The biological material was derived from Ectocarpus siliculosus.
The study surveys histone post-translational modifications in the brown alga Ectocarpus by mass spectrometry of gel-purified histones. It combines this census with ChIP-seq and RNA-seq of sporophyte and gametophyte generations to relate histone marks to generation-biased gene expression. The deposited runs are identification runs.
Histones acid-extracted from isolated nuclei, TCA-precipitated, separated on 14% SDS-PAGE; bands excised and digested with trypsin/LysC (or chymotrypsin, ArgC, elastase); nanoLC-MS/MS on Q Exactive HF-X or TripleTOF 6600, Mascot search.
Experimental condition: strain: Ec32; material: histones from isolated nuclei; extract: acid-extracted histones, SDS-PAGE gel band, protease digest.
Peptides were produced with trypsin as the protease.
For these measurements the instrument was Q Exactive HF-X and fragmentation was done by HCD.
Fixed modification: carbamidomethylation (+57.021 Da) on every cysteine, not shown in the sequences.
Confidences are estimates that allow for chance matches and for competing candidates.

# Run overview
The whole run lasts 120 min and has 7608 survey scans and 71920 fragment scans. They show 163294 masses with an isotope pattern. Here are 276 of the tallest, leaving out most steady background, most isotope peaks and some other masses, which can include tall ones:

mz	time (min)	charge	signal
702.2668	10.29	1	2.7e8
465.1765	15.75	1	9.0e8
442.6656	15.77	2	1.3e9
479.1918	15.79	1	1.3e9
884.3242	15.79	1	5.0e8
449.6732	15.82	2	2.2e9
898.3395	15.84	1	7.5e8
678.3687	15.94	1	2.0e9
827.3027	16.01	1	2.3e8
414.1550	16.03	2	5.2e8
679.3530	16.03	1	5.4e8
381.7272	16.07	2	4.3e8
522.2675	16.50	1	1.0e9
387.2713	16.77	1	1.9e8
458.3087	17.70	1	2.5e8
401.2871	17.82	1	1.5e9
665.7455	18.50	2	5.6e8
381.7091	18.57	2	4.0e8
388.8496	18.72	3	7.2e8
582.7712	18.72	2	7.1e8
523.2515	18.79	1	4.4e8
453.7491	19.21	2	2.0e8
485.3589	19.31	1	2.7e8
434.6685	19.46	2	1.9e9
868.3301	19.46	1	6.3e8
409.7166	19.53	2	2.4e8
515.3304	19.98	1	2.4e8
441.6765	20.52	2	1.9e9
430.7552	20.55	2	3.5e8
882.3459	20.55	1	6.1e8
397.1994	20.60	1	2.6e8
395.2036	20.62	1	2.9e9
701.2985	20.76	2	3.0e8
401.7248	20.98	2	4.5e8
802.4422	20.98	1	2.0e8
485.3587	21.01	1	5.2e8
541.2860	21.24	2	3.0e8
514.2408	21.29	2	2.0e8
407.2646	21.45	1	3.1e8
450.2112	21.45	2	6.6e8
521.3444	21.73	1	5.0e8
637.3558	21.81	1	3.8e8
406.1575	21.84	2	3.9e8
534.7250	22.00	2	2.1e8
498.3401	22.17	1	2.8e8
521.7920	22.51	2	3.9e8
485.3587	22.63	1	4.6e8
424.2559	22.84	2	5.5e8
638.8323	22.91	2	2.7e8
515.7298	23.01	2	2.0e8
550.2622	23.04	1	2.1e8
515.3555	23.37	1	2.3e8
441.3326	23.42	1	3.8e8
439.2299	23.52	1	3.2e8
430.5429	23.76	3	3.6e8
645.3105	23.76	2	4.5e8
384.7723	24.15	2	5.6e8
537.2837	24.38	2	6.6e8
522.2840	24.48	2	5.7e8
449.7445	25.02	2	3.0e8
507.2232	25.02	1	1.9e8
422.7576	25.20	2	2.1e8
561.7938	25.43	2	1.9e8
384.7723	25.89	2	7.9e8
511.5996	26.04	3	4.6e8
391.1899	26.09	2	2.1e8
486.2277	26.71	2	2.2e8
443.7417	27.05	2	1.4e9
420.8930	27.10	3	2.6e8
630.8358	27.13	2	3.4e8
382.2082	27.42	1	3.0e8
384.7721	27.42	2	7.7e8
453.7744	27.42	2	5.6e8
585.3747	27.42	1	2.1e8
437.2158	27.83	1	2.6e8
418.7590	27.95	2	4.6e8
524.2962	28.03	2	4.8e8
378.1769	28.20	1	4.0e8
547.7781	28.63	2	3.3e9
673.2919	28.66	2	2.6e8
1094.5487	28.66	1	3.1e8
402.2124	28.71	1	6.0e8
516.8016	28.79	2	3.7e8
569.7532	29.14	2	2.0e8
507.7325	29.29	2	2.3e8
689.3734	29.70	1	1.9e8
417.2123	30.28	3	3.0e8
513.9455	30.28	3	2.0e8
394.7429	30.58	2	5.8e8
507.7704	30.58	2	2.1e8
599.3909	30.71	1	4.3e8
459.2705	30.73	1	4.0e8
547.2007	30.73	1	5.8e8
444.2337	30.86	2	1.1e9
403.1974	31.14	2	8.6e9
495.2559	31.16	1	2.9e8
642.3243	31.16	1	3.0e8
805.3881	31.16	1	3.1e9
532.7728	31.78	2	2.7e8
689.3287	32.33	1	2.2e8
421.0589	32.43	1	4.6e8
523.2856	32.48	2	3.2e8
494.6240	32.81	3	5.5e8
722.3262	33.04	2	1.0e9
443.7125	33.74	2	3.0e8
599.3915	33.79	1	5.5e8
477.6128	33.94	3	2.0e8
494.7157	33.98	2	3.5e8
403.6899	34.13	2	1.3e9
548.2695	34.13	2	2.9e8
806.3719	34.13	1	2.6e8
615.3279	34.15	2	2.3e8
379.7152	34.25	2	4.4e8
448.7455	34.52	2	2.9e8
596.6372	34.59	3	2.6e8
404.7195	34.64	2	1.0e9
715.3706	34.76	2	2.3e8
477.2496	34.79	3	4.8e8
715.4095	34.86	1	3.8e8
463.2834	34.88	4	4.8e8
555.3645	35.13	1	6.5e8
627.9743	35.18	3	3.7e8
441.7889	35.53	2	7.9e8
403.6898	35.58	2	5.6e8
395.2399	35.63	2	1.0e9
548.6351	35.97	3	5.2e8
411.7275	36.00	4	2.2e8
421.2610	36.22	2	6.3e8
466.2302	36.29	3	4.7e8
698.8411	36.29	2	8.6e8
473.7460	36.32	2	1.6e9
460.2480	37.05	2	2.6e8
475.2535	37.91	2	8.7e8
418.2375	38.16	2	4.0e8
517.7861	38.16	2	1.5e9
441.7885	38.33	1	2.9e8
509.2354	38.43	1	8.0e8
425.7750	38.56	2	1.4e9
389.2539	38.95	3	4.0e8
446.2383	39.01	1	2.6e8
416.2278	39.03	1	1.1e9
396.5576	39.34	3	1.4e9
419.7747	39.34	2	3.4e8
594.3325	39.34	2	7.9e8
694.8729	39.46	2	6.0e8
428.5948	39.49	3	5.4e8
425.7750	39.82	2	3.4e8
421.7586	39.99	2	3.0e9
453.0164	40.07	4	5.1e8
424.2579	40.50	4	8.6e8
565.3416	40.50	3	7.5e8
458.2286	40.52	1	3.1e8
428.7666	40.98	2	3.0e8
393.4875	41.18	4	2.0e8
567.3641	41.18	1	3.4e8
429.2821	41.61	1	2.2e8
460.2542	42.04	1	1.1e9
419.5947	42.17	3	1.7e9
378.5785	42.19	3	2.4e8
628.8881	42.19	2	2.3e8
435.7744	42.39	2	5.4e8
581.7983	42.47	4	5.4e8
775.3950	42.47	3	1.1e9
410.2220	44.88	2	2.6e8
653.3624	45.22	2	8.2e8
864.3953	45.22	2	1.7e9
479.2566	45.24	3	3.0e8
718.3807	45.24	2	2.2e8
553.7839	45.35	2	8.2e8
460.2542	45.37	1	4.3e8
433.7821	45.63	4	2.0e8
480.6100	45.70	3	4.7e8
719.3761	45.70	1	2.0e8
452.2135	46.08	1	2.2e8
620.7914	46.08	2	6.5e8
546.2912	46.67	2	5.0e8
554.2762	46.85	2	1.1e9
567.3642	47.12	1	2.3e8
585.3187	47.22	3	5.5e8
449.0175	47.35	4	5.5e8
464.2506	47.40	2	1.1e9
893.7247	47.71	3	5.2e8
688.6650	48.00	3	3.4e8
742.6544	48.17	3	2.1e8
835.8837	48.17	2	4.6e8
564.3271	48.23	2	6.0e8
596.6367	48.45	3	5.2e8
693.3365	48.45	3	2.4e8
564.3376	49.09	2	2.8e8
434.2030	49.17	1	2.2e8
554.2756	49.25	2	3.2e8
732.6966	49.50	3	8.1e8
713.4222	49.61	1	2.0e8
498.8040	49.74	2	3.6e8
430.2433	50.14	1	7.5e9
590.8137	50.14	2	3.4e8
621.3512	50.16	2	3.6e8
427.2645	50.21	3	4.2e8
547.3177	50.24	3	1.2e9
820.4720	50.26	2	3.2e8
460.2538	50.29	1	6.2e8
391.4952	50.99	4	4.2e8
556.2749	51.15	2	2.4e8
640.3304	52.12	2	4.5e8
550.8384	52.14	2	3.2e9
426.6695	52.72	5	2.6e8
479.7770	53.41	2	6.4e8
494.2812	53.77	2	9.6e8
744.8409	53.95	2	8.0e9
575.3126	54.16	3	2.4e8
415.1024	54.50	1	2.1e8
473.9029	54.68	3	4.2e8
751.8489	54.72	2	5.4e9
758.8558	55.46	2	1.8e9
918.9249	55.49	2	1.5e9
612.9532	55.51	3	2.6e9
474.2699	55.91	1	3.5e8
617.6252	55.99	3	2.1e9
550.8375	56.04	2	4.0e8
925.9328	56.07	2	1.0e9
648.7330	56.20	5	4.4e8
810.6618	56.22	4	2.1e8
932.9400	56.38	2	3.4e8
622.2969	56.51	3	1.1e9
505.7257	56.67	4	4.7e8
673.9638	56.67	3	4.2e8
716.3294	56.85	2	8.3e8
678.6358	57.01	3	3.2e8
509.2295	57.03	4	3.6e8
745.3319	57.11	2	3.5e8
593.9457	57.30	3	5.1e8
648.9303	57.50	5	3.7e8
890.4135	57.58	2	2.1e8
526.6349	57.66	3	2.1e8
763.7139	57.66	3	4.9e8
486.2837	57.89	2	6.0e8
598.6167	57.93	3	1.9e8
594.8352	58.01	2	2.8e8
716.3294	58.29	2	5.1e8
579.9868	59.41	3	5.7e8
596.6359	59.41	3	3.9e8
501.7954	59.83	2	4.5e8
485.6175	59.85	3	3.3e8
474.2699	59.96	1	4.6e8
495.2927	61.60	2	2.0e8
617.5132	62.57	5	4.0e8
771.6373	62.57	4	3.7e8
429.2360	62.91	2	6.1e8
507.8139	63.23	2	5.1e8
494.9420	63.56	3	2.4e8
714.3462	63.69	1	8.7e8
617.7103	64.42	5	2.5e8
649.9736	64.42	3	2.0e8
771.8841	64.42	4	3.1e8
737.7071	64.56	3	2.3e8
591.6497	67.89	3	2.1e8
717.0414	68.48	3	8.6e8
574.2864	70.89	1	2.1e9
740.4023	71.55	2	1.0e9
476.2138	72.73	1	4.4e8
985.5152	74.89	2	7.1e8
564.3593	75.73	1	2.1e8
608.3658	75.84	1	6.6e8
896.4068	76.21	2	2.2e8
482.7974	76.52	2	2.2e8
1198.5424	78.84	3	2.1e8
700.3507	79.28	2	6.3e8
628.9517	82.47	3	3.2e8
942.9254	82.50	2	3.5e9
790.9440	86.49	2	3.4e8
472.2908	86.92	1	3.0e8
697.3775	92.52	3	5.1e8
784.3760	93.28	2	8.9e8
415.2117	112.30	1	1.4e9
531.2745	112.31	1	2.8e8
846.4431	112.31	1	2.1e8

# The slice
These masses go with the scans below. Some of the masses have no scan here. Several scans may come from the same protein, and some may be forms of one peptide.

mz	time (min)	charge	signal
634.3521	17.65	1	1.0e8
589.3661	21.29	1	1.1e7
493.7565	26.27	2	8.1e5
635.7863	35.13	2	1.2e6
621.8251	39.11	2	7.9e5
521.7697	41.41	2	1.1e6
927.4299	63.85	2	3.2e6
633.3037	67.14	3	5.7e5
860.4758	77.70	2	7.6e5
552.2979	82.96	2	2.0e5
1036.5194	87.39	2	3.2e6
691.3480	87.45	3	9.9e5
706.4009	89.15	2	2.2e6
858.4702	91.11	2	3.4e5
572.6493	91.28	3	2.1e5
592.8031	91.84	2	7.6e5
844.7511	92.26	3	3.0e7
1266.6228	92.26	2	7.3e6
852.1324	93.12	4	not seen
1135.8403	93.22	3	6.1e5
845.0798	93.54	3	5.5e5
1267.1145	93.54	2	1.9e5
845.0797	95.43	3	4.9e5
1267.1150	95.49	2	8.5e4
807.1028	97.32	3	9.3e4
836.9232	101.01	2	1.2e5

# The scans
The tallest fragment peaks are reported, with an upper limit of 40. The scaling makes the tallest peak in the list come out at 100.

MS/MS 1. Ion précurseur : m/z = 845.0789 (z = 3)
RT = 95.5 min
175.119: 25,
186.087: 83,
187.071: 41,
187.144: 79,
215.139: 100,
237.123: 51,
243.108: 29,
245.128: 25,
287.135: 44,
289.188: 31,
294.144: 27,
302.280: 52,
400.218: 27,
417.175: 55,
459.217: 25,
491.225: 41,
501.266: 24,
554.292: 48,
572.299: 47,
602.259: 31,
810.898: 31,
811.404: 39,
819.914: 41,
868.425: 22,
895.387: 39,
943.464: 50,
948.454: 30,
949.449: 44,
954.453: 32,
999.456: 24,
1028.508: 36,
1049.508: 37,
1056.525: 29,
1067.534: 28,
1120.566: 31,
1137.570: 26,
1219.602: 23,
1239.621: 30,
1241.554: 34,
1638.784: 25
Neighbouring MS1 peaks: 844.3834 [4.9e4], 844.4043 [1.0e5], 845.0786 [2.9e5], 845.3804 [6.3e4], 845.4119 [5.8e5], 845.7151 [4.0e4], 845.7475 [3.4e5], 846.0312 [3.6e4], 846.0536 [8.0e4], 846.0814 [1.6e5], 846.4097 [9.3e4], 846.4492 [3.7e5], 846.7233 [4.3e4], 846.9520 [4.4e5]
Candidate: LTGQTAIEQ[+0.9840]LTSGHLSPFGDGQGAF - 85%
Fragment assignments: 186.087 is internal GQ | 187.144 is a2 | 215.139 is b2 | 237.123 is y2 | 243.108 is internal GQG | 245.128 is internal PF | 287.135 is internal TGQ | 294.144 is y3 | 400.218 is b4 | 417.175 is internal PFGD | 501.266 is b5 | 554.292 is b6-H2O | 572.299 is b6 | 602.259 is internal PFGDGQ | 811.404 is b16-NH3++ | 819.914 is b16++ | 895.387 is y9 | 943.464 is b9 | 1056.525 is b21++ | 1120.566 is b22++

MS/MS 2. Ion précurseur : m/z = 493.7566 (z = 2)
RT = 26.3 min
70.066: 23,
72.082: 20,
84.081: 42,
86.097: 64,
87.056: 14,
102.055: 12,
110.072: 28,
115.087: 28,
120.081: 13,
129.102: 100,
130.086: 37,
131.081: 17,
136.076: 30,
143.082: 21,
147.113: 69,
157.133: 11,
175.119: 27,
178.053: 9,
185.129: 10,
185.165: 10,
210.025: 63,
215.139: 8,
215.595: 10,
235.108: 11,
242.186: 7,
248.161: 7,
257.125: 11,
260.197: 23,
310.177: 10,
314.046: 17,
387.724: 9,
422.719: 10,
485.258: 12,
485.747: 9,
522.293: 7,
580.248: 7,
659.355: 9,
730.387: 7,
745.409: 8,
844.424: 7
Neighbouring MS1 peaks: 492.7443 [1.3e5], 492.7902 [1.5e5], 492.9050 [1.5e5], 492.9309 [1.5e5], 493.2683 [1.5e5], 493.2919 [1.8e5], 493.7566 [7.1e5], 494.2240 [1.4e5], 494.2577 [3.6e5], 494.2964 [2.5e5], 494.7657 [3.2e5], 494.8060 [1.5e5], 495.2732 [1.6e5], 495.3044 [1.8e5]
Candidate: AANAHDFIK - 99%
Fragment assignments: 84.081 is imm(K-NH3) | 86.097 is imm(L/I) | 87.056 is imm(N) | 110.072 is imm(H) | 115.087 is a2 | 120.081 is imm(F) | 129.102 is y1-H2O | 130.086 is y1-NH3 | 143.082 is b2 | 147.113 is y1 | 242.186 is y2-H2O | 257.125 is b3 | 260.197 is y2 | 422.719 is y7++ | 522.293 is y4 | 580.248 is b6 | 659.355 is y5 | 730.387 is y6 | 844.424 is y7

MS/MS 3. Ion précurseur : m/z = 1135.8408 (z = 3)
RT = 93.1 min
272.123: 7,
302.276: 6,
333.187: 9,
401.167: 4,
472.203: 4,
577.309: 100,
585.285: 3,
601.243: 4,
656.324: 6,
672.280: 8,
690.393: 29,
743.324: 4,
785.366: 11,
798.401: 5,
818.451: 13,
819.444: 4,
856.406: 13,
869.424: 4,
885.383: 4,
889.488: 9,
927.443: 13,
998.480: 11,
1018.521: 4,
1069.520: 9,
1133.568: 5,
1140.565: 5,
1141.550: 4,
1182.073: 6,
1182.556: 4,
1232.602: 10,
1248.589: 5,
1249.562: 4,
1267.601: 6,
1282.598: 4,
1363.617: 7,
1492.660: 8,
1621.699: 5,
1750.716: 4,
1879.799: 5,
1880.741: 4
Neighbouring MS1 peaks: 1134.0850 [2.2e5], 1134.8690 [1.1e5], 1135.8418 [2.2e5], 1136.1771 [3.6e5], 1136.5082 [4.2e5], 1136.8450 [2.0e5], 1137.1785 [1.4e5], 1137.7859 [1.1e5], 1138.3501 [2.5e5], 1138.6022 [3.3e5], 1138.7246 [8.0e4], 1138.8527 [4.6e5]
Candidate: AEAEAEALAAAAAASEVEEEEDDDEAQLPFSAR - 99%
Fragment assignments: 272.123 is b3 | 333.187 is y3 | 401.167 is b4 | 472.203 is b5 | 577.309 is y5 | 601.243 is b6 | 672.280 is b7 | 690.393 is y6 | 785.366 is b8 | 818.451 is y7 | 856.406 is b9 | 889.488 is y8 | 927.443 is b10 | 998.480 is b11 | 1018.521 is y9 | 1069.520 is b12 | 1133.568 is y10 | 1140.565 is b13 | 1248.589 is y11 | 1363.617 is y12 | 1492.660 is y13 | 1621.699 is y14 | 1750.716 is y15 | 1879.799 is y16

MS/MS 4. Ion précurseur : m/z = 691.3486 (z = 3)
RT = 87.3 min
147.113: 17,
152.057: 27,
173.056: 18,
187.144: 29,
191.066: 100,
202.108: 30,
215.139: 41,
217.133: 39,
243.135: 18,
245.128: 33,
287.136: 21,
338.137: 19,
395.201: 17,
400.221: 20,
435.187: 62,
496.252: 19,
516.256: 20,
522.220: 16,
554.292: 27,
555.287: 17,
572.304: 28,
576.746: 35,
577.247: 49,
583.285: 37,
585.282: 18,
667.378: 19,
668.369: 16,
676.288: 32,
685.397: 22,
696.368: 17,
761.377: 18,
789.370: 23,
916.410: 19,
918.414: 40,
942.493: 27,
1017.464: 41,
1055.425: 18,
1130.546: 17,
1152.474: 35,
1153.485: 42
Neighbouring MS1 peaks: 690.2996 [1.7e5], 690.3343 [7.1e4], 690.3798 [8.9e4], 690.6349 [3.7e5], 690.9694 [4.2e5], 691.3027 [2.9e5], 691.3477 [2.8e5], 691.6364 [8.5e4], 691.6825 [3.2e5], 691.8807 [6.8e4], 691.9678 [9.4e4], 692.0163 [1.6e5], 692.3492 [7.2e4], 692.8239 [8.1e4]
Relative to scan 1, the neutral mass is about 461.19 Da lighter. The peaks in common include scan 1's b2, b4 and b6.
Candidate: LTGQTAIEQLTSGHLSPFGD - 99%
Fragment assignments: 173.056 is y2-H2O | 187.144 is a2 | 191.066 is y2 | 215.139 is b2 | 217.133 is internal PF-CO | 243.135 is internal IE | 245.128 is internal PF | 287.136 is internal TGQ | 338.137 is y3 | 395.201 is internal SGHL | 400.221 is b4 | 435.187 is y4 | 522.220 is y5 | 554.292 is b6-H2O | 555.287 is b6-NH3 | 572.304 is b6 | 667.378 is b7-H2O | 668.369 is b7-NH3 | 685.397 is b7 | 916.410 is y9 | 942.493 is b9 | 1017.464 is y10 | 1130.546 is y11

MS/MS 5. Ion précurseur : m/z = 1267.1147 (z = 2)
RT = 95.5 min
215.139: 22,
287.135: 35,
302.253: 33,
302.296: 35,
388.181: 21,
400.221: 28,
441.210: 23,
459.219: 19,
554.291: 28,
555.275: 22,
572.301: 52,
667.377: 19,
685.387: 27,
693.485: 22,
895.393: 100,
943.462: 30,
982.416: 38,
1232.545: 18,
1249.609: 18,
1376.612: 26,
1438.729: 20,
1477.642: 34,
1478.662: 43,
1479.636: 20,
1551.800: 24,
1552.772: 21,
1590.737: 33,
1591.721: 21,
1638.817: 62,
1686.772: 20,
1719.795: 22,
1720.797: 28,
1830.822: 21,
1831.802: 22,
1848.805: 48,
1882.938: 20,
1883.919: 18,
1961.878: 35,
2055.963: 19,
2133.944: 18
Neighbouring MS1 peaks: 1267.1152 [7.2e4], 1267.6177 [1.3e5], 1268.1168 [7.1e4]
Same neutral mass as scan 1, in a different charge state and at about the same time. The peaks in common include scan 1's b2, b4, b6, b9 and y9.
Candidate: LTGQTAIEQ[+0.9840]LTSGHLSPFGDGQGAF - 98%
Fragment assignments: 215.139 is b2 | 287.135 is internal TGQ | 388.181 is internal TGQT | 400.221 is b4 | 554.291 is b6-H2O | 555.275 is b6-NH3 | 572.301 is b6 | 667.377 is b7-H2O | 685.387 is b7 | 895.393 is y9 | 943.462 is b9 | 982.416 is y10 | 1232.545 is y12 | 1376.612 is y14 | 1438.729 is b14 | 1477.642 is y15 | 1551.800 is b15 | 1590.737 is y16 | 1638.817 is b16 | 1719.795 is y17 | 1720.797 is y17 13C | 1830.822 is y18-H2O | 1831.802 is y18-NH3 | 1848.805 is y18 | 1882.938 is b18 | 1961.878 is y19

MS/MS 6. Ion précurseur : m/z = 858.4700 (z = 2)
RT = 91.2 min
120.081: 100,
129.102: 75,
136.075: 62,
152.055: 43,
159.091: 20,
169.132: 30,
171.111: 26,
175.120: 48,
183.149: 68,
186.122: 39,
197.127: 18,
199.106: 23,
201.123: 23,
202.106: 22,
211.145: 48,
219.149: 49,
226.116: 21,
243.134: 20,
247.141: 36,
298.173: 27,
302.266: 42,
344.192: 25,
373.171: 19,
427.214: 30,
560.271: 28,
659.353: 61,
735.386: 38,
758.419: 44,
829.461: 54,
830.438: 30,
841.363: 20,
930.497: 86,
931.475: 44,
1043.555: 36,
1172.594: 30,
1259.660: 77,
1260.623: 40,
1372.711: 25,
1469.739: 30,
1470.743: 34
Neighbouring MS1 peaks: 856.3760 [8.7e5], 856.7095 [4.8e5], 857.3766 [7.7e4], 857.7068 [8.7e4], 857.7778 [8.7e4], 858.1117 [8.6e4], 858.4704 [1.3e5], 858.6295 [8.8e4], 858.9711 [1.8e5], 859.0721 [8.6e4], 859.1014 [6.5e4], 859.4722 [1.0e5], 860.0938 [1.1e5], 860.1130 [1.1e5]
Candidate: VFPLSELTAVVAQGER - 99%
Fragment assignments: 120.081 is imm(F) | 175.120 is y1 | 219.149 is a2 | 247.141 is b2 | 344.192 is b3 | 560.271 is y5 | 659.353 is y6 | 758.419 is y7 | 829.461 is y8 | 930.497 is y9 | 1259.660 is y12

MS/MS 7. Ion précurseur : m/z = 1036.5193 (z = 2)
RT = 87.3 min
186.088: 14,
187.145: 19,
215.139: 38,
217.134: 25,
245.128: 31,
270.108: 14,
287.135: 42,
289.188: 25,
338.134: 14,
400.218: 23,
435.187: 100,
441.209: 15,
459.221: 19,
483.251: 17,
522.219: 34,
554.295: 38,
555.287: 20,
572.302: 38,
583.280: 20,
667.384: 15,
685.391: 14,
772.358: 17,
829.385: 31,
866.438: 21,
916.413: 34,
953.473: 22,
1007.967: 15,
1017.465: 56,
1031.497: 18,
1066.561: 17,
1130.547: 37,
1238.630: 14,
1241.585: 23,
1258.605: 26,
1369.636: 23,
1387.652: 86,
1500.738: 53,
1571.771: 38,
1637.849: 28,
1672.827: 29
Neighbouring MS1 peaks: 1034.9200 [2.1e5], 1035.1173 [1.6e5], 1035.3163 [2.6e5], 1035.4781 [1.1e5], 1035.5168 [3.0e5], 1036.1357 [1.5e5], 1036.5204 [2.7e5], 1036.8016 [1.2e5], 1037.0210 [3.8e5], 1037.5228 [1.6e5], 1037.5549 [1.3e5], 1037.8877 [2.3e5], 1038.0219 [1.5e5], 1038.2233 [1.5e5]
The same neutral mass as scan 4, in a different charge state and at about the same time. The peaks in common include scan 4's b6, b7, y3, y4, y5, y9, y10 and y11.
Candidate: LTGQTAIEQLTSGHLSPFGD - 99%
Fragment assignments: 186.088 is internal GQ | 187.145 is a2 | 215.139 is b2 | 217.134 is internal PF-CO | 245.128 is internal PF | 287.135 is internal TGQ | 338.134 is y3 | 400.218 is b4 | 435.187 is y4 | 483.251 is b5-H2O | 522.219 is y5 | 554.295 is b6-H2O | 572.302 is b6 | 667.384 is b7-H2O | 685.391 is b7 | 772.358 is y7 | 829.385 is y8 | 916.413 is y9 | 1017.465 is y10 | 1130.547 is y11 | 1241.585 is y12-NH3 | 1258.605 is y12 | 1369.636 is y13-H2O | 1387.652 is y13 | 1500.738 is y14 | 1571.771 is y15 | 1637.849 is b16 | 1672.827 is y16

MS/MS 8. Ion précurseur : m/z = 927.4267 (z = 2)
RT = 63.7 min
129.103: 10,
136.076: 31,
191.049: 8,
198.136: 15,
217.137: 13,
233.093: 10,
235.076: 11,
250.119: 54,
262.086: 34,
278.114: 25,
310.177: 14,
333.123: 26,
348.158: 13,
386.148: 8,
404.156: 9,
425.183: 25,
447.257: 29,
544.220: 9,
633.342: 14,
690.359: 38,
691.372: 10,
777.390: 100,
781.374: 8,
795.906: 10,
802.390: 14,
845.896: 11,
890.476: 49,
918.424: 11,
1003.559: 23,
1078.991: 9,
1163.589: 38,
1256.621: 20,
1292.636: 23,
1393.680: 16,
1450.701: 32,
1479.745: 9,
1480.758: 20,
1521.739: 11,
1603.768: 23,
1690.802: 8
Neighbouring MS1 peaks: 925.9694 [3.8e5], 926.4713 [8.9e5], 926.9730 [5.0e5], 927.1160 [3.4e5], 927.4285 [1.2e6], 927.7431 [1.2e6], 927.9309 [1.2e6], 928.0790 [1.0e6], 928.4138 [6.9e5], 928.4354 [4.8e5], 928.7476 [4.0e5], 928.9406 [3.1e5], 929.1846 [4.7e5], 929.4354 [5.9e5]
Candidate: no confident match

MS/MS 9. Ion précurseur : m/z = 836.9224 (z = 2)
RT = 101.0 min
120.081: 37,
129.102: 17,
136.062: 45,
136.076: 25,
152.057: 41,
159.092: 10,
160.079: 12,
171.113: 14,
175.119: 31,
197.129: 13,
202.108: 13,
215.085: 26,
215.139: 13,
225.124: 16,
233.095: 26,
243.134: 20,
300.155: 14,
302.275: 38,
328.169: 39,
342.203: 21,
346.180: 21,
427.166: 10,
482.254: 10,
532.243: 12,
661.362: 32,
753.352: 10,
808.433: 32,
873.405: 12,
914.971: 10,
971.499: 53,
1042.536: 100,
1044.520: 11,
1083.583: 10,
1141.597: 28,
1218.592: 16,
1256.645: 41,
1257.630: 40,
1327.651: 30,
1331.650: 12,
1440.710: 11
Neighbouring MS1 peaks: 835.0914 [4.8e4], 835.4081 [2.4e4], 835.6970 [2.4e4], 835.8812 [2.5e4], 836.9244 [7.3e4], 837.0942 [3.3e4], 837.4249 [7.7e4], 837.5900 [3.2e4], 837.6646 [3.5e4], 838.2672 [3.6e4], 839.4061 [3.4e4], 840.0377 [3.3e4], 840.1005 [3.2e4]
Candidate: MTLADVAYFPFLER - 99%
Fragment assignments: 120.081 is imm(F) | 136.076 is imm(Y) | 171.113 is internal VA | 175.119 is y1 | 197.129 is internal TL-H2O | 215.085 is b2-H2O | 215.139 is internal TL | 225.124 is internal LE-H2O | 233.095 is b2 | 243.134 is internal LE | 300.155 is internal LAD | 328.169 is b3-H2O | 346.180 is b3 | 532.243 is b5 | 661.362 is y5 | 808.433 is y6 | 971.499 is y7 | 1042.536 is y8 | 1141.597 is y9 | 1256.645 is y10 | 1327.651 is y11

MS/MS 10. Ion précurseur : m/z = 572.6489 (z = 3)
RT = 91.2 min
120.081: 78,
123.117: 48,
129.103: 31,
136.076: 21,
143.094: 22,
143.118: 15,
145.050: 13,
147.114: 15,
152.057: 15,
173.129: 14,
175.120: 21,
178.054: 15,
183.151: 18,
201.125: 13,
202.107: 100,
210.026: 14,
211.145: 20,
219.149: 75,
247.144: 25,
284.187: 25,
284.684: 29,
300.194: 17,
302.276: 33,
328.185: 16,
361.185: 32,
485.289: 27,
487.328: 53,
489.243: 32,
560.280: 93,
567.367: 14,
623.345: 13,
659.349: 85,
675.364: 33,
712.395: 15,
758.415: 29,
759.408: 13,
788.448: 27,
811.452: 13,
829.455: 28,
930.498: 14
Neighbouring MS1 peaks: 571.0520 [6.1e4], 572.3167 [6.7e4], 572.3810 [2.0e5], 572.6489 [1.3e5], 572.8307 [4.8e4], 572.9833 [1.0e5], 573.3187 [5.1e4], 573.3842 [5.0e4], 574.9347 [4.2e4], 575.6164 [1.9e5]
The same neutral mass as scan 6, in a different charge state and at about the same time. Recurring here: that scan's b2, y1, y5, y6, y7, y8 and y9.
Candidate: VFPLSELTAVVAQGER - 99%
Fragment assignments: 120.081 is imm(F) | 173.129 is internal LS-CO | 175.120 is y1 | 183.151 is internal PL-CO | 201.125 is internal LS | 211.145 is internal PL | 219.149 is a2 | 247.144 is b2 | 361.185 is y3 | 489.243 is y4 | 560.280 is y5 | 659.349 is y6 | 758.415 is y7 | 811.452 is y8-H2O | 829.455 is y8 | 930.498 is y9

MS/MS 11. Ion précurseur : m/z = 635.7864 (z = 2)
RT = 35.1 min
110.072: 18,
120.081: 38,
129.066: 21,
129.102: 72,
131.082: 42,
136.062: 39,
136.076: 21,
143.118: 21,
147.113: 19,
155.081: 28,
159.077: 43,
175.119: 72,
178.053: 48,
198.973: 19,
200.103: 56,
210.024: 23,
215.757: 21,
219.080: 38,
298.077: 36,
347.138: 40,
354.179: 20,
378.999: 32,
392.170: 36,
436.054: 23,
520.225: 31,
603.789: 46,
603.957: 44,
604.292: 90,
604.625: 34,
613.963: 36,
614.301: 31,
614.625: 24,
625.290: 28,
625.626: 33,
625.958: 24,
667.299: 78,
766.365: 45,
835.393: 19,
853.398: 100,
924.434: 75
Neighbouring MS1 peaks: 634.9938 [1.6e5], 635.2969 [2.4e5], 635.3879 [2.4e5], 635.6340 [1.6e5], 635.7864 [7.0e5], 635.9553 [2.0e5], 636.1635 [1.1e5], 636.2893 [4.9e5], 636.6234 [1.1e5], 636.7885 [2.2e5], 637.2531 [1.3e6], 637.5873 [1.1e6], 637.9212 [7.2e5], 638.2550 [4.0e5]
Candidate: AGAM[+15.9949]ASVFQGCR - 99%
Fragment assignments: 120.081 is imm(F) | 129.066 is b2 | 175.119 is y1 | 200.103 is b3 | 347.138 is b4 | 354.179 is b5-CH4SO | 392.170 is y3 | 520.225 is y4 | 603.789 is parent-CH4SO++ | 667.299 is y5 | 766.365 is y6 | 835.393 is y7-H2O | 853.398 is y7 | 924.434 is y8

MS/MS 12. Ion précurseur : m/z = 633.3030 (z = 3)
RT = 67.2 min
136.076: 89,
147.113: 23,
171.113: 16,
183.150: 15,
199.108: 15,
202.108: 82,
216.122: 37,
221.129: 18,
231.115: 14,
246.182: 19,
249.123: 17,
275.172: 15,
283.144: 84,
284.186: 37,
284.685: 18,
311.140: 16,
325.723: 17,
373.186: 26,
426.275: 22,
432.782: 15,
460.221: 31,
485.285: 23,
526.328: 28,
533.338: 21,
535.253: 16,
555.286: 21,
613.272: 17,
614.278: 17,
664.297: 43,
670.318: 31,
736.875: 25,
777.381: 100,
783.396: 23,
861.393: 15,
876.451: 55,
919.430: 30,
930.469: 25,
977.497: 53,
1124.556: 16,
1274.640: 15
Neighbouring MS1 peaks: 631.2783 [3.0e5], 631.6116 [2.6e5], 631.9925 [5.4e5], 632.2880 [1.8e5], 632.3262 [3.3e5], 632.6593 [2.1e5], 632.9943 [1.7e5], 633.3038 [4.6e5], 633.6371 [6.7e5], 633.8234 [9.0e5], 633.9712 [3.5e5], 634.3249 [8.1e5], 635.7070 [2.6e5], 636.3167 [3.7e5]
Candidate: FYDPTSGSLFLDGHDVK - 99%
Fragment assignments: 136.076 is imm(Y) | 147.113 is y1 | 246.182 is y2 | 283.144 is a2 | 311.140 is b2 | 555.286 is y5 | 670.318 is y6 | 736.875 is y14++ | 783.396 is y7 | 930.469 is y8 | 1274.640 is y12
Probably co-isolated: AAFTVLEEMGAK (2+, m/z 633.82): 275.172 is y3 | 535.253 is y5 | 664.297 is y6 | 777.381 is y7 | 876.451 is y8 | 977.497 is y9

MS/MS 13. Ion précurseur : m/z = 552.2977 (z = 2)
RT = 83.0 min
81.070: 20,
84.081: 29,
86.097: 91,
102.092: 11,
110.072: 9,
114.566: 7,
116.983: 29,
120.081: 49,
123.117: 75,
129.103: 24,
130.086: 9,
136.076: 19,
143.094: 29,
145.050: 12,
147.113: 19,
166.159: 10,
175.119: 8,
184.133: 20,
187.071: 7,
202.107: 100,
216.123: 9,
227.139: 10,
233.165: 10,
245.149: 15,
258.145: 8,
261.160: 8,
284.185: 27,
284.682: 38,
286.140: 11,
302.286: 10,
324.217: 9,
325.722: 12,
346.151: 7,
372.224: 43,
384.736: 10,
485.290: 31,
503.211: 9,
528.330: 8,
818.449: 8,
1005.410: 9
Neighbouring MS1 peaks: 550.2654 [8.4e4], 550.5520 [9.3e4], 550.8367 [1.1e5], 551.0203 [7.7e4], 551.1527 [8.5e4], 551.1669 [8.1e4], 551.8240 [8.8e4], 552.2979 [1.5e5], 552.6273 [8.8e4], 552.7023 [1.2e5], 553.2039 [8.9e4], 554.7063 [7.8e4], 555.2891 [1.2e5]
Candidate: DGIFWLPAGK - 50%
Fragment assignments: 84.081 is imm(K-NH3) | 86.097 is imm(L/I) | 120.081 is imm(F) | 129.103 is y1-H2O | 130.086 is y1-NH3 | 147.113 is y1 | 258.145 is a3 | 286.140 is b3 | 372.224 is y4 | 818.449 is y7

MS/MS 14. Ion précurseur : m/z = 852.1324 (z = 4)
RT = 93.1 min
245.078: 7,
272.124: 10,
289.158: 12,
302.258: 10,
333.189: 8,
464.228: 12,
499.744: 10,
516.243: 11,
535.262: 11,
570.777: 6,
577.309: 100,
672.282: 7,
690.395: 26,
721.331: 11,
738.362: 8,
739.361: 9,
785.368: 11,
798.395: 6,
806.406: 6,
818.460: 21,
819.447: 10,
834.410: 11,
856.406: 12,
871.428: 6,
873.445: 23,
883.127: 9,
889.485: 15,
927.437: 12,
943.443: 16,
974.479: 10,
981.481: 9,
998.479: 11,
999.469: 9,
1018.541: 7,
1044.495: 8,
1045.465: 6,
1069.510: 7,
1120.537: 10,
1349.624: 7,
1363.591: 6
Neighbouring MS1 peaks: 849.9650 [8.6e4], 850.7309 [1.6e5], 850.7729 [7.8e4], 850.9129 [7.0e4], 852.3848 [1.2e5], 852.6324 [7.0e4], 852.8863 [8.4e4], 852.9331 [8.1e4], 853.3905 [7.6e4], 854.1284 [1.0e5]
Same neutral mass as scan 3, in a different charge state and at about the same time. The peaks in common include that scan's b12, y3, y5, y6, y7, y8, y9 and y12.
Candidate: AEAEAEALAAAAAASEVEEEEDDDEAQLPFSAR - 90%
Fragment assignments: 245.078 is internal ED | 272.124 is b3 | 289.158 is y5++ | 333.189 is y3 | 577.309 is y5 | 672.282 is b7 | 690.395 is y6 | 785.368 is b8 | 818.460 is y7 | 856.406 is b9 | 889.485 is y8 | 927.437 is b10 | 998.479 is b11 | 1018.541 is y9 | 1069.510 is b12 | 1363.591 is y12

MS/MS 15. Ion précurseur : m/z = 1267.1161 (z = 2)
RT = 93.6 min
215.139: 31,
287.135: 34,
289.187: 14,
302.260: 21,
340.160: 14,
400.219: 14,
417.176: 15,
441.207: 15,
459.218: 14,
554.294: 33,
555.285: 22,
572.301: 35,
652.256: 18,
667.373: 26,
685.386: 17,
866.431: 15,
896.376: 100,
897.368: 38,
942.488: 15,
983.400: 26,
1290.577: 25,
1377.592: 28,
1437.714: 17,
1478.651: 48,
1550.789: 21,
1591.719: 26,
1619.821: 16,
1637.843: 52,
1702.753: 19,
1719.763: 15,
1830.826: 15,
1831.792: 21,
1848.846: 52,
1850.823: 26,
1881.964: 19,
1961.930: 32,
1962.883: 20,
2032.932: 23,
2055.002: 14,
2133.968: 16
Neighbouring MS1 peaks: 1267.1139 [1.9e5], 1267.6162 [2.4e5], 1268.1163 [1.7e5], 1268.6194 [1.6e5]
Same neutral mass as scan 1, in a different charge state, but 2 min earlier. A modification may sit on another residue here, which would move the fragments between the two sites. Recurring here: scan 1's b2, b4 and b6.
Candidate: LTGQTAIEQLTSGHLSPFGDGQ[+0.9840]GAF - 85%
Fragment assignments: 215.139 is b2 | 287.135 is internal TGQ | 400.219 is b4 | 417.176 is internal PFGD | 554.294 is b6-H2O | 555.285 is b6-NH3 | 572.301 is b6 | 652.256 is y7 | 667.373 is b7-H2O | 685.386 is b7 | 896.376 is y9 | 942.488 is b9 | 983.400 is y10 | 1290.577 is y13 | 1377.592 is y14 | 1437.714 is b14 | 1478.651 is y15 | 1550.789 is b15 | 1591.719 is y16 | 1619.821 is b16-H2O | 1637.843 is b16 | 1702.753 is y17-NH3 | 1830.826 is y18-H2O | 1831.792 is y18-NH3 | 1848.846 is y18 | 1881.964 is b18 | 1961.930 is y19 | 2032.932 is y20 | 2133.968 is y21

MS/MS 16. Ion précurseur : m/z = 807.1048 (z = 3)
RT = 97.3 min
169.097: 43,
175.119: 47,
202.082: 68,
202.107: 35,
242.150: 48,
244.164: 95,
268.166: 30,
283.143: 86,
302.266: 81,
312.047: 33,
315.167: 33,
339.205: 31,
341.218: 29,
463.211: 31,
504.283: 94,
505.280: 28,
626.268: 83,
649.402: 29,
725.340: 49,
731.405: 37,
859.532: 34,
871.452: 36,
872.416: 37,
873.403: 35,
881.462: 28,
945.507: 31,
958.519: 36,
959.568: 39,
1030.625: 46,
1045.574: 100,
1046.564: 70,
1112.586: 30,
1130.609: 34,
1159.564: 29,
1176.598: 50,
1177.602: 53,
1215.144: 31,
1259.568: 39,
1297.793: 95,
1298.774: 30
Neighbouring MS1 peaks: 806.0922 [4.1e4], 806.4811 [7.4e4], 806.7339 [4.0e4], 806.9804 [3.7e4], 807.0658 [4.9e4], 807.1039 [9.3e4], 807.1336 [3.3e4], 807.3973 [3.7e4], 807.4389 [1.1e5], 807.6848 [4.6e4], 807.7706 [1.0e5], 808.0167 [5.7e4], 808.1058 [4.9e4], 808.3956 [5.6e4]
Candidate: LTKPVEEFVSIMSNLNLPYPK - 90%
Fragment assignments: 244.164 is y2 | 315.167 is internal SNL | 341.218 is internal LNL | 504.283 is y4 | 731.405 is y6 | 958.519 is y8 | 1045.574 is y9 | 1112.586 is b10-H2O | 1130.609 is b10 | 1159.564 is y10-NH3 | 1176.598 is y10 | 1177.602 is y10 13C

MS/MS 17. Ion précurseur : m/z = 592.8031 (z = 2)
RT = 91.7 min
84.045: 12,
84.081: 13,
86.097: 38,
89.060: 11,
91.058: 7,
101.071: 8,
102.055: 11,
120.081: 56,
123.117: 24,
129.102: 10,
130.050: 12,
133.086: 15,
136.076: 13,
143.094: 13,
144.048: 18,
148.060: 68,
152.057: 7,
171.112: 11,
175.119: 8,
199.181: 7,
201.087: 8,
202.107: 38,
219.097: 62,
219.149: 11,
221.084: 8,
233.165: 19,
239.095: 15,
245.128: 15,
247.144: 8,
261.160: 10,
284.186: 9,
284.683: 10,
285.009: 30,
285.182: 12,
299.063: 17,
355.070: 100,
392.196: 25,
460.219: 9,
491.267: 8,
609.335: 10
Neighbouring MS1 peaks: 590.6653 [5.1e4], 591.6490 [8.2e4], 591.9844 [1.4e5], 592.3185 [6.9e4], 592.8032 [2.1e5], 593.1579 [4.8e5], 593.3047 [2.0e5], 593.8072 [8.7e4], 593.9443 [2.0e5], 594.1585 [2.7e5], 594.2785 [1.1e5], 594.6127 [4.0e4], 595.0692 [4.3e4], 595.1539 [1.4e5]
Candidate: unassigned

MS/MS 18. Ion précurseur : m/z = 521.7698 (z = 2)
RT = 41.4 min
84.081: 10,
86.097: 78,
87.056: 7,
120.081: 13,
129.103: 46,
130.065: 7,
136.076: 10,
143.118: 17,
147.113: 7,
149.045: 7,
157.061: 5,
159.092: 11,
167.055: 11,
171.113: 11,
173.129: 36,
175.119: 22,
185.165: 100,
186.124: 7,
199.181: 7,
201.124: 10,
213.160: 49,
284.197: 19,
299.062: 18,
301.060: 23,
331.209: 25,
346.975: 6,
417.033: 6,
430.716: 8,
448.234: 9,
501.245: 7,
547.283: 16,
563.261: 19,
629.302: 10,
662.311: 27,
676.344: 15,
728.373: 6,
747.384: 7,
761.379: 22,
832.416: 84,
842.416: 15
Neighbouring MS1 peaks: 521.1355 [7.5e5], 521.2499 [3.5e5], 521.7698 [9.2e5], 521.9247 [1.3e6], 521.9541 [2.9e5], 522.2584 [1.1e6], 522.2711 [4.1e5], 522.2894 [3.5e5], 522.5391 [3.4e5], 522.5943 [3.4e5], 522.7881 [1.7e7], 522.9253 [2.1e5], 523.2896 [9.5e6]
Candidate: SLNVQYYR - 99%
Fragment assignments: 86.097 is imm(L/I) | 87.056 is imm(N) | 136.076 is imm(Y) | 173.129 is a2 | 175.119 is y1 | 201.124 is b2 | 501.245 is y3 | 629.302 is y4 | 728.373 is y5 | 842.416 is y6

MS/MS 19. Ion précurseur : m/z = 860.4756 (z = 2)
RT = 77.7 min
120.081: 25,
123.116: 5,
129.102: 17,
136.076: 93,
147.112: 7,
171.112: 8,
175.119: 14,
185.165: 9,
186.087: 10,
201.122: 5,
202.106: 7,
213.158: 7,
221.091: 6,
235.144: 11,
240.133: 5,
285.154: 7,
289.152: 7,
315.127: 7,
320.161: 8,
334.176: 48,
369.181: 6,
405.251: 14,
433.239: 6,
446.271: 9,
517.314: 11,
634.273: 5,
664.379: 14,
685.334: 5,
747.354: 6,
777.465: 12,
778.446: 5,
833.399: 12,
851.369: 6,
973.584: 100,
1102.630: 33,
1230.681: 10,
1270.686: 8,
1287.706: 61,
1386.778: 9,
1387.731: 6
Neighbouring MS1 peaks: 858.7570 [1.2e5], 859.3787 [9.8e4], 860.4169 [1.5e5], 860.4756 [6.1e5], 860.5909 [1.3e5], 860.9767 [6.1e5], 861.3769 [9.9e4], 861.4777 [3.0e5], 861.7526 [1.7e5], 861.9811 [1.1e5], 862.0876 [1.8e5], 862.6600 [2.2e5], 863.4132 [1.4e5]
Candidate: IGYVGQEPVLFAGTIR - 99%
Fragment assignments: 120.081 is imm(F) | 136.076 is imm(Y) | 171.112 is b2 | 175.119 is y1 | 185.165 is internal VL-CO | 186.087 is internal GQ | 213.158 is internal VL | 221.091 is internal GY | 285.154 is internal VGQ | 320.161 is internal GYV | 334.176 is b3 | 405.251 is a4 | 433.239 is b4 | 446.271 is y4 | 517.314 is y5 | 664.379 is y6 | 747.354 is b7 | 777.465 is y7 | 973.584 is y9 | 1102.630 is y10 | 1230.681 is y11 | 1270.686 is y12-NH3 | 1287.706 is y12 | 1386.778 is y13

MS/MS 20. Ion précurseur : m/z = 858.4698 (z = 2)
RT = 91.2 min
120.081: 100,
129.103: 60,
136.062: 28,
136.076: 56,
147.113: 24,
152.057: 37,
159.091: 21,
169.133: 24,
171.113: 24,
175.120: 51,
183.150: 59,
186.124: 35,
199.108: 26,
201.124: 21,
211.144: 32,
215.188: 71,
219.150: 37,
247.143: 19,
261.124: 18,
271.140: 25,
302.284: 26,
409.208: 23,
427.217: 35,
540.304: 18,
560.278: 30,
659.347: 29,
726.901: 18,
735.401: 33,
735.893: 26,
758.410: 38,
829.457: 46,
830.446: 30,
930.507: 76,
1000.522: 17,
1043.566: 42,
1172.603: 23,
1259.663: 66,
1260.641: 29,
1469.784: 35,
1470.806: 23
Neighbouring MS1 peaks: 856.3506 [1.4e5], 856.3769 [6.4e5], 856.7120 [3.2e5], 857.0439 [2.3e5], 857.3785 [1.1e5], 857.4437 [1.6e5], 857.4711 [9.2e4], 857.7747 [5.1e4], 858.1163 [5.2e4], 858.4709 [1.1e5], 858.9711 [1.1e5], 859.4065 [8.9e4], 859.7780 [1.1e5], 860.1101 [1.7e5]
Same neutral mass as scan 10, at another charge and at about the same time. The peaks in common include scan 10's b2, y1, y5, y6, y7, y8 and y9.
Candidate: VFPLSELTAVVAQGER - 99%
Fragment assignments: 120.081 is imm(F) | 171.113 is internal AV | 175.120 is y1 | 183.150 is internal PL-CO | 201.124 is internal LS | 211.144 is internal PL | 219.150 is a2 | 247.143 is b2 | 427.217 is internal PLSE | 540.304 is internal PLSEL | 560.278 is y5 | 659.347 is y6 | 726.901 is y14-NH3++ | 735.401 is y14++ | 758.410 is y7 | 829.457 is y8 | 930.507 is y9 | 1043.566 is y10 | 1259.663 is y12 | 1469.784 is y14

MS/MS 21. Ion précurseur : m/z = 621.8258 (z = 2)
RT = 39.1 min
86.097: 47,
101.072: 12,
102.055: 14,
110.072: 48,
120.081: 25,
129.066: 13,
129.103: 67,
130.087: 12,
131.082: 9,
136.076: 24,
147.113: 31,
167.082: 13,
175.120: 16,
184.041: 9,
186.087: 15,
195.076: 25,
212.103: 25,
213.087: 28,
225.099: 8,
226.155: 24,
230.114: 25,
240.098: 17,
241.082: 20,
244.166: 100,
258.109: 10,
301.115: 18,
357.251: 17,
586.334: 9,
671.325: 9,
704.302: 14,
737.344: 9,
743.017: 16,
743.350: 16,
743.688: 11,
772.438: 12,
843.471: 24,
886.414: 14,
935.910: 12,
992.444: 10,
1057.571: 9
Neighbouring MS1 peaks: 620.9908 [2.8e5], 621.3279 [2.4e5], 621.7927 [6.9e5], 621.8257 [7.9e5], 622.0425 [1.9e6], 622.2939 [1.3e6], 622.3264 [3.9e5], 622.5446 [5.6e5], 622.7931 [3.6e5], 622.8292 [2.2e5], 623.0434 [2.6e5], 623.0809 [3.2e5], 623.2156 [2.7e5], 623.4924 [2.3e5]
Candidate: GQDVASVVQSPR - 90%
Fragment assignments: 101.072 is imm(Q) | 175.120 is y1 | 186.087 is b2 | 301.115 is b3 | 586.334 is y5 | 772.438 is y7 | 843.471 is y8 | 1057.571 is y10

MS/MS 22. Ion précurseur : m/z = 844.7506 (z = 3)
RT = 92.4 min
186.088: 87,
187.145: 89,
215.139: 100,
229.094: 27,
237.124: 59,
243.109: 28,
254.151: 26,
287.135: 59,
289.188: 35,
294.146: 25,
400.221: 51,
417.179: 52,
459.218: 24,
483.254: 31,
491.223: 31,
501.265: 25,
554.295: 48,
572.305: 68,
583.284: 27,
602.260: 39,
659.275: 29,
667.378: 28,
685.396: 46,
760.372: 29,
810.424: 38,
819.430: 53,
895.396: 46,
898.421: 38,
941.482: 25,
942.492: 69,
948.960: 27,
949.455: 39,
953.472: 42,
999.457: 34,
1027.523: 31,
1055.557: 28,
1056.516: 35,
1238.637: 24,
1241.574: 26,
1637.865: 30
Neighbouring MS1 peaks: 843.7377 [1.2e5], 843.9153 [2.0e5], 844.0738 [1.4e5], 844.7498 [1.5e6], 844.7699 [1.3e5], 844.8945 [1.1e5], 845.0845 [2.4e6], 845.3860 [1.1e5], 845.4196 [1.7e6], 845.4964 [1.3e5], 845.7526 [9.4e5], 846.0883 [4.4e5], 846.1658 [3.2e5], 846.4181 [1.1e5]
Compared with scan 5, this peptide measures about 0.98 Da lighter. The peaks in common include that scan's b2, b4, b6, b7 and y9. Moved by the same mass: that scan's b9 to 942.492, b16 to 1637.865.
Candidate: LTGQTAIEQLTSGHLSPFGDGQGAF - 99%
Fragment assignments: 186.088 is internal GQ | 187.145 is a2 | 215.139 is b2 | 237.124 is y2 | 243.109 is internal GQG | 254.151 is b3-H2O | 287.135 is internal TGQ | 294.146 is y3 | 400.221 is b4 | 417.179 is internal PFGD | 483.254 is b5-H2O | 501.265 is b5 | 554.295 is b6-H2O | 572.305 is b6 | 602.260 is internal PFGDGQ | 667.378 is b7-H2O | 685.396 is b7 | 810.424 is b16-H2O++ | 819.430 is b16++ | 895.396 is y9 | 941.482 is b18++ | 942.492 is b9 | 1027.523 is b20++ | 1637.865 is b16

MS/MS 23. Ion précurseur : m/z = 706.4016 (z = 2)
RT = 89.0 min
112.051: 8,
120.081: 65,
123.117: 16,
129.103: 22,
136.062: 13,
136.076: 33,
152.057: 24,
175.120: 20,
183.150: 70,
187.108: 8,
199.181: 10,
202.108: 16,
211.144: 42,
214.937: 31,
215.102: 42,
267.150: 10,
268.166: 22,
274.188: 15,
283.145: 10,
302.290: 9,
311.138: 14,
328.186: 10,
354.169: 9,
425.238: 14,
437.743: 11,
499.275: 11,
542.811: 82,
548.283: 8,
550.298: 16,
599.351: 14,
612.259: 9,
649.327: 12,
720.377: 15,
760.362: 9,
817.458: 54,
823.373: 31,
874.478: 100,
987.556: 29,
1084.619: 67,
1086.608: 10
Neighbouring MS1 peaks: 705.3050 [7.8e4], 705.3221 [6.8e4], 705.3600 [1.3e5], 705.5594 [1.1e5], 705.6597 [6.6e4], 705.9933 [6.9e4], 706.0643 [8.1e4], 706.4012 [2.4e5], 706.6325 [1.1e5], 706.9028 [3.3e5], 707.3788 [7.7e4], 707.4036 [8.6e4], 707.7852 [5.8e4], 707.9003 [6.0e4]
Candidate: VDLPLGPGLFEVR - 99%
Fragment assignments: 120.081 is imm(F) | 175.120 is y1 | 183.150 is internal LP-CO | 187.108 is a2 | 211.144 is internal LP | 215.102 is b2 | 268.166 is internal PLG | 274.188 is y2 | 328.186 is b3 | 425.238 is b4 | 437.743 is y8++ | 542.811 is y10++ | 550.298 is y4 | 599.351 is y11++ | 817.458 is y7 | 874.478 is y8 | 987.556 is y9 | 1084.619 is y10

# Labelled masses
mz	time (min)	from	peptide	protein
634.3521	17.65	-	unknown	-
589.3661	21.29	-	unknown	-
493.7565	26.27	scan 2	AANAHDFIK	Uncharacterized protein (D8LS12)
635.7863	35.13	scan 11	AGAM[+15.9949]ASVFQGCR	persulfide dioxygenase (D8LQ30)
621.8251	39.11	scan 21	GQDVASVVQSPR	ABC transporter-like (D7FIH0)
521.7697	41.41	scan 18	SLNVQYYR	Uncharacterized protein (D8LS12)
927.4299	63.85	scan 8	unknown	-
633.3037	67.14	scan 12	FYDPTSGSLFLDGHDVK	Uncharacterized protein (D8LS12)
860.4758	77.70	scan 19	IGYVGQEPVLFAGTIR	Uncharacterized protein (D8LS12)
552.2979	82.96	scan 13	DGIFWLPAGK (uncertain)	NB-ARC and TPR repeat-containig protein (D8LRB0), if the peptide is right
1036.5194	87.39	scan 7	LTGQTAIEQLTSGHLSPFGD	LHCP29
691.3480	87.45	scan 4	LTGQTAIEQLTSGHLSPFGD	LHCP29
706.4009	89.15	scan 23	VDLPLGPGLFEVR	persulfide dioxygenase (D8LQ30)
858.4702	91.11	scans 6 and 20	VFPLSELTAVVAQGER	NB-ARC and TPR repeat-containig protein (D8LRB0)
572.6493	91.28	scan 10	VFPLSELTAVVAQGER	NB-ARC and TPR repeat-containig protein (D8LRB0)
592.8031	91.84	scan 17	unknown	-
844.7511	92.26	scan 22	LTGQTAIEQLTSGHLSPFGDGQGAF	LHCP29
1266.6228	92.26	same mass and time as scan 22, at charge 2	LTGQTAIEQLTSGHLSPFGDGQGAF	LHCP29
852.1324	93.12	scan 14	AEAEAEALAAAAAASEVEEEEDDDEAQLPFSAR	ABC transporter-like (D7FIH0)
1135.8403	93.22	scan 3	AEAEAEALAAAAAASEVEEEEDDDEAQLPFSAR	ABC transporter-like (D7FIH0)
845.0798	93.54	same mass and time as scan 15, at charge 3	LTGQTAIEQLTSGHLSPFGDGQ[+0.9840]GAF	LHCP29
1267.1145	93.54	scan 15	LTGQTAIEQLTSGHLSPFGDGQ[+0.9840]GAF	LHCP29
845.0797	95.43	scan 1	LTGQTAIEQ[+0.9840]LTSGHLSPFGDGQGAF	LHCP29
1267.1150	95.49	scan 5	LTGQTAIEQ[+0.9840]LTSGHLSPFGDGQGAF	LHCP29
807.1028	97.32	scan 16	LTKPVEEFVSIMSNLNLPYPK	persulfide dioxygenase (D8LQ30)
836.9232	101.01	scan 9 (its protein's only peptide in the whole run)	MTLADVAYFPFLER	GST (rests on one peptide)

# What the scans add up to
- Scans 1, 4, 5, 7, 15 and 22: 2 peptides of Light harvesting complex protein (LHCP29, D7FPU8). These scans cover residues 192-216 of its 216 residues.
- Scans 2, 12, 18 and 19: 4 peptides of Uncharacterized protein (Esi_0007_0072, D8LS12). These scans cover residues 450-474, 477-492 and 513-521 of its 1237 residues.
- Scans 3, 14 and 21: 2 peptides of ABC transporter-like (Esi_0120_0048, D7FIH0). These scans cover residues 231-263 and 729-740 of its 888 residues.
- Scans 11, 16 and 23: 3 peptides of persulfide dioxygenase (Esi_0059_0004, D8LQ30). These scans cover residues 58-70, 96-107 and 342-362 of its 390 residues.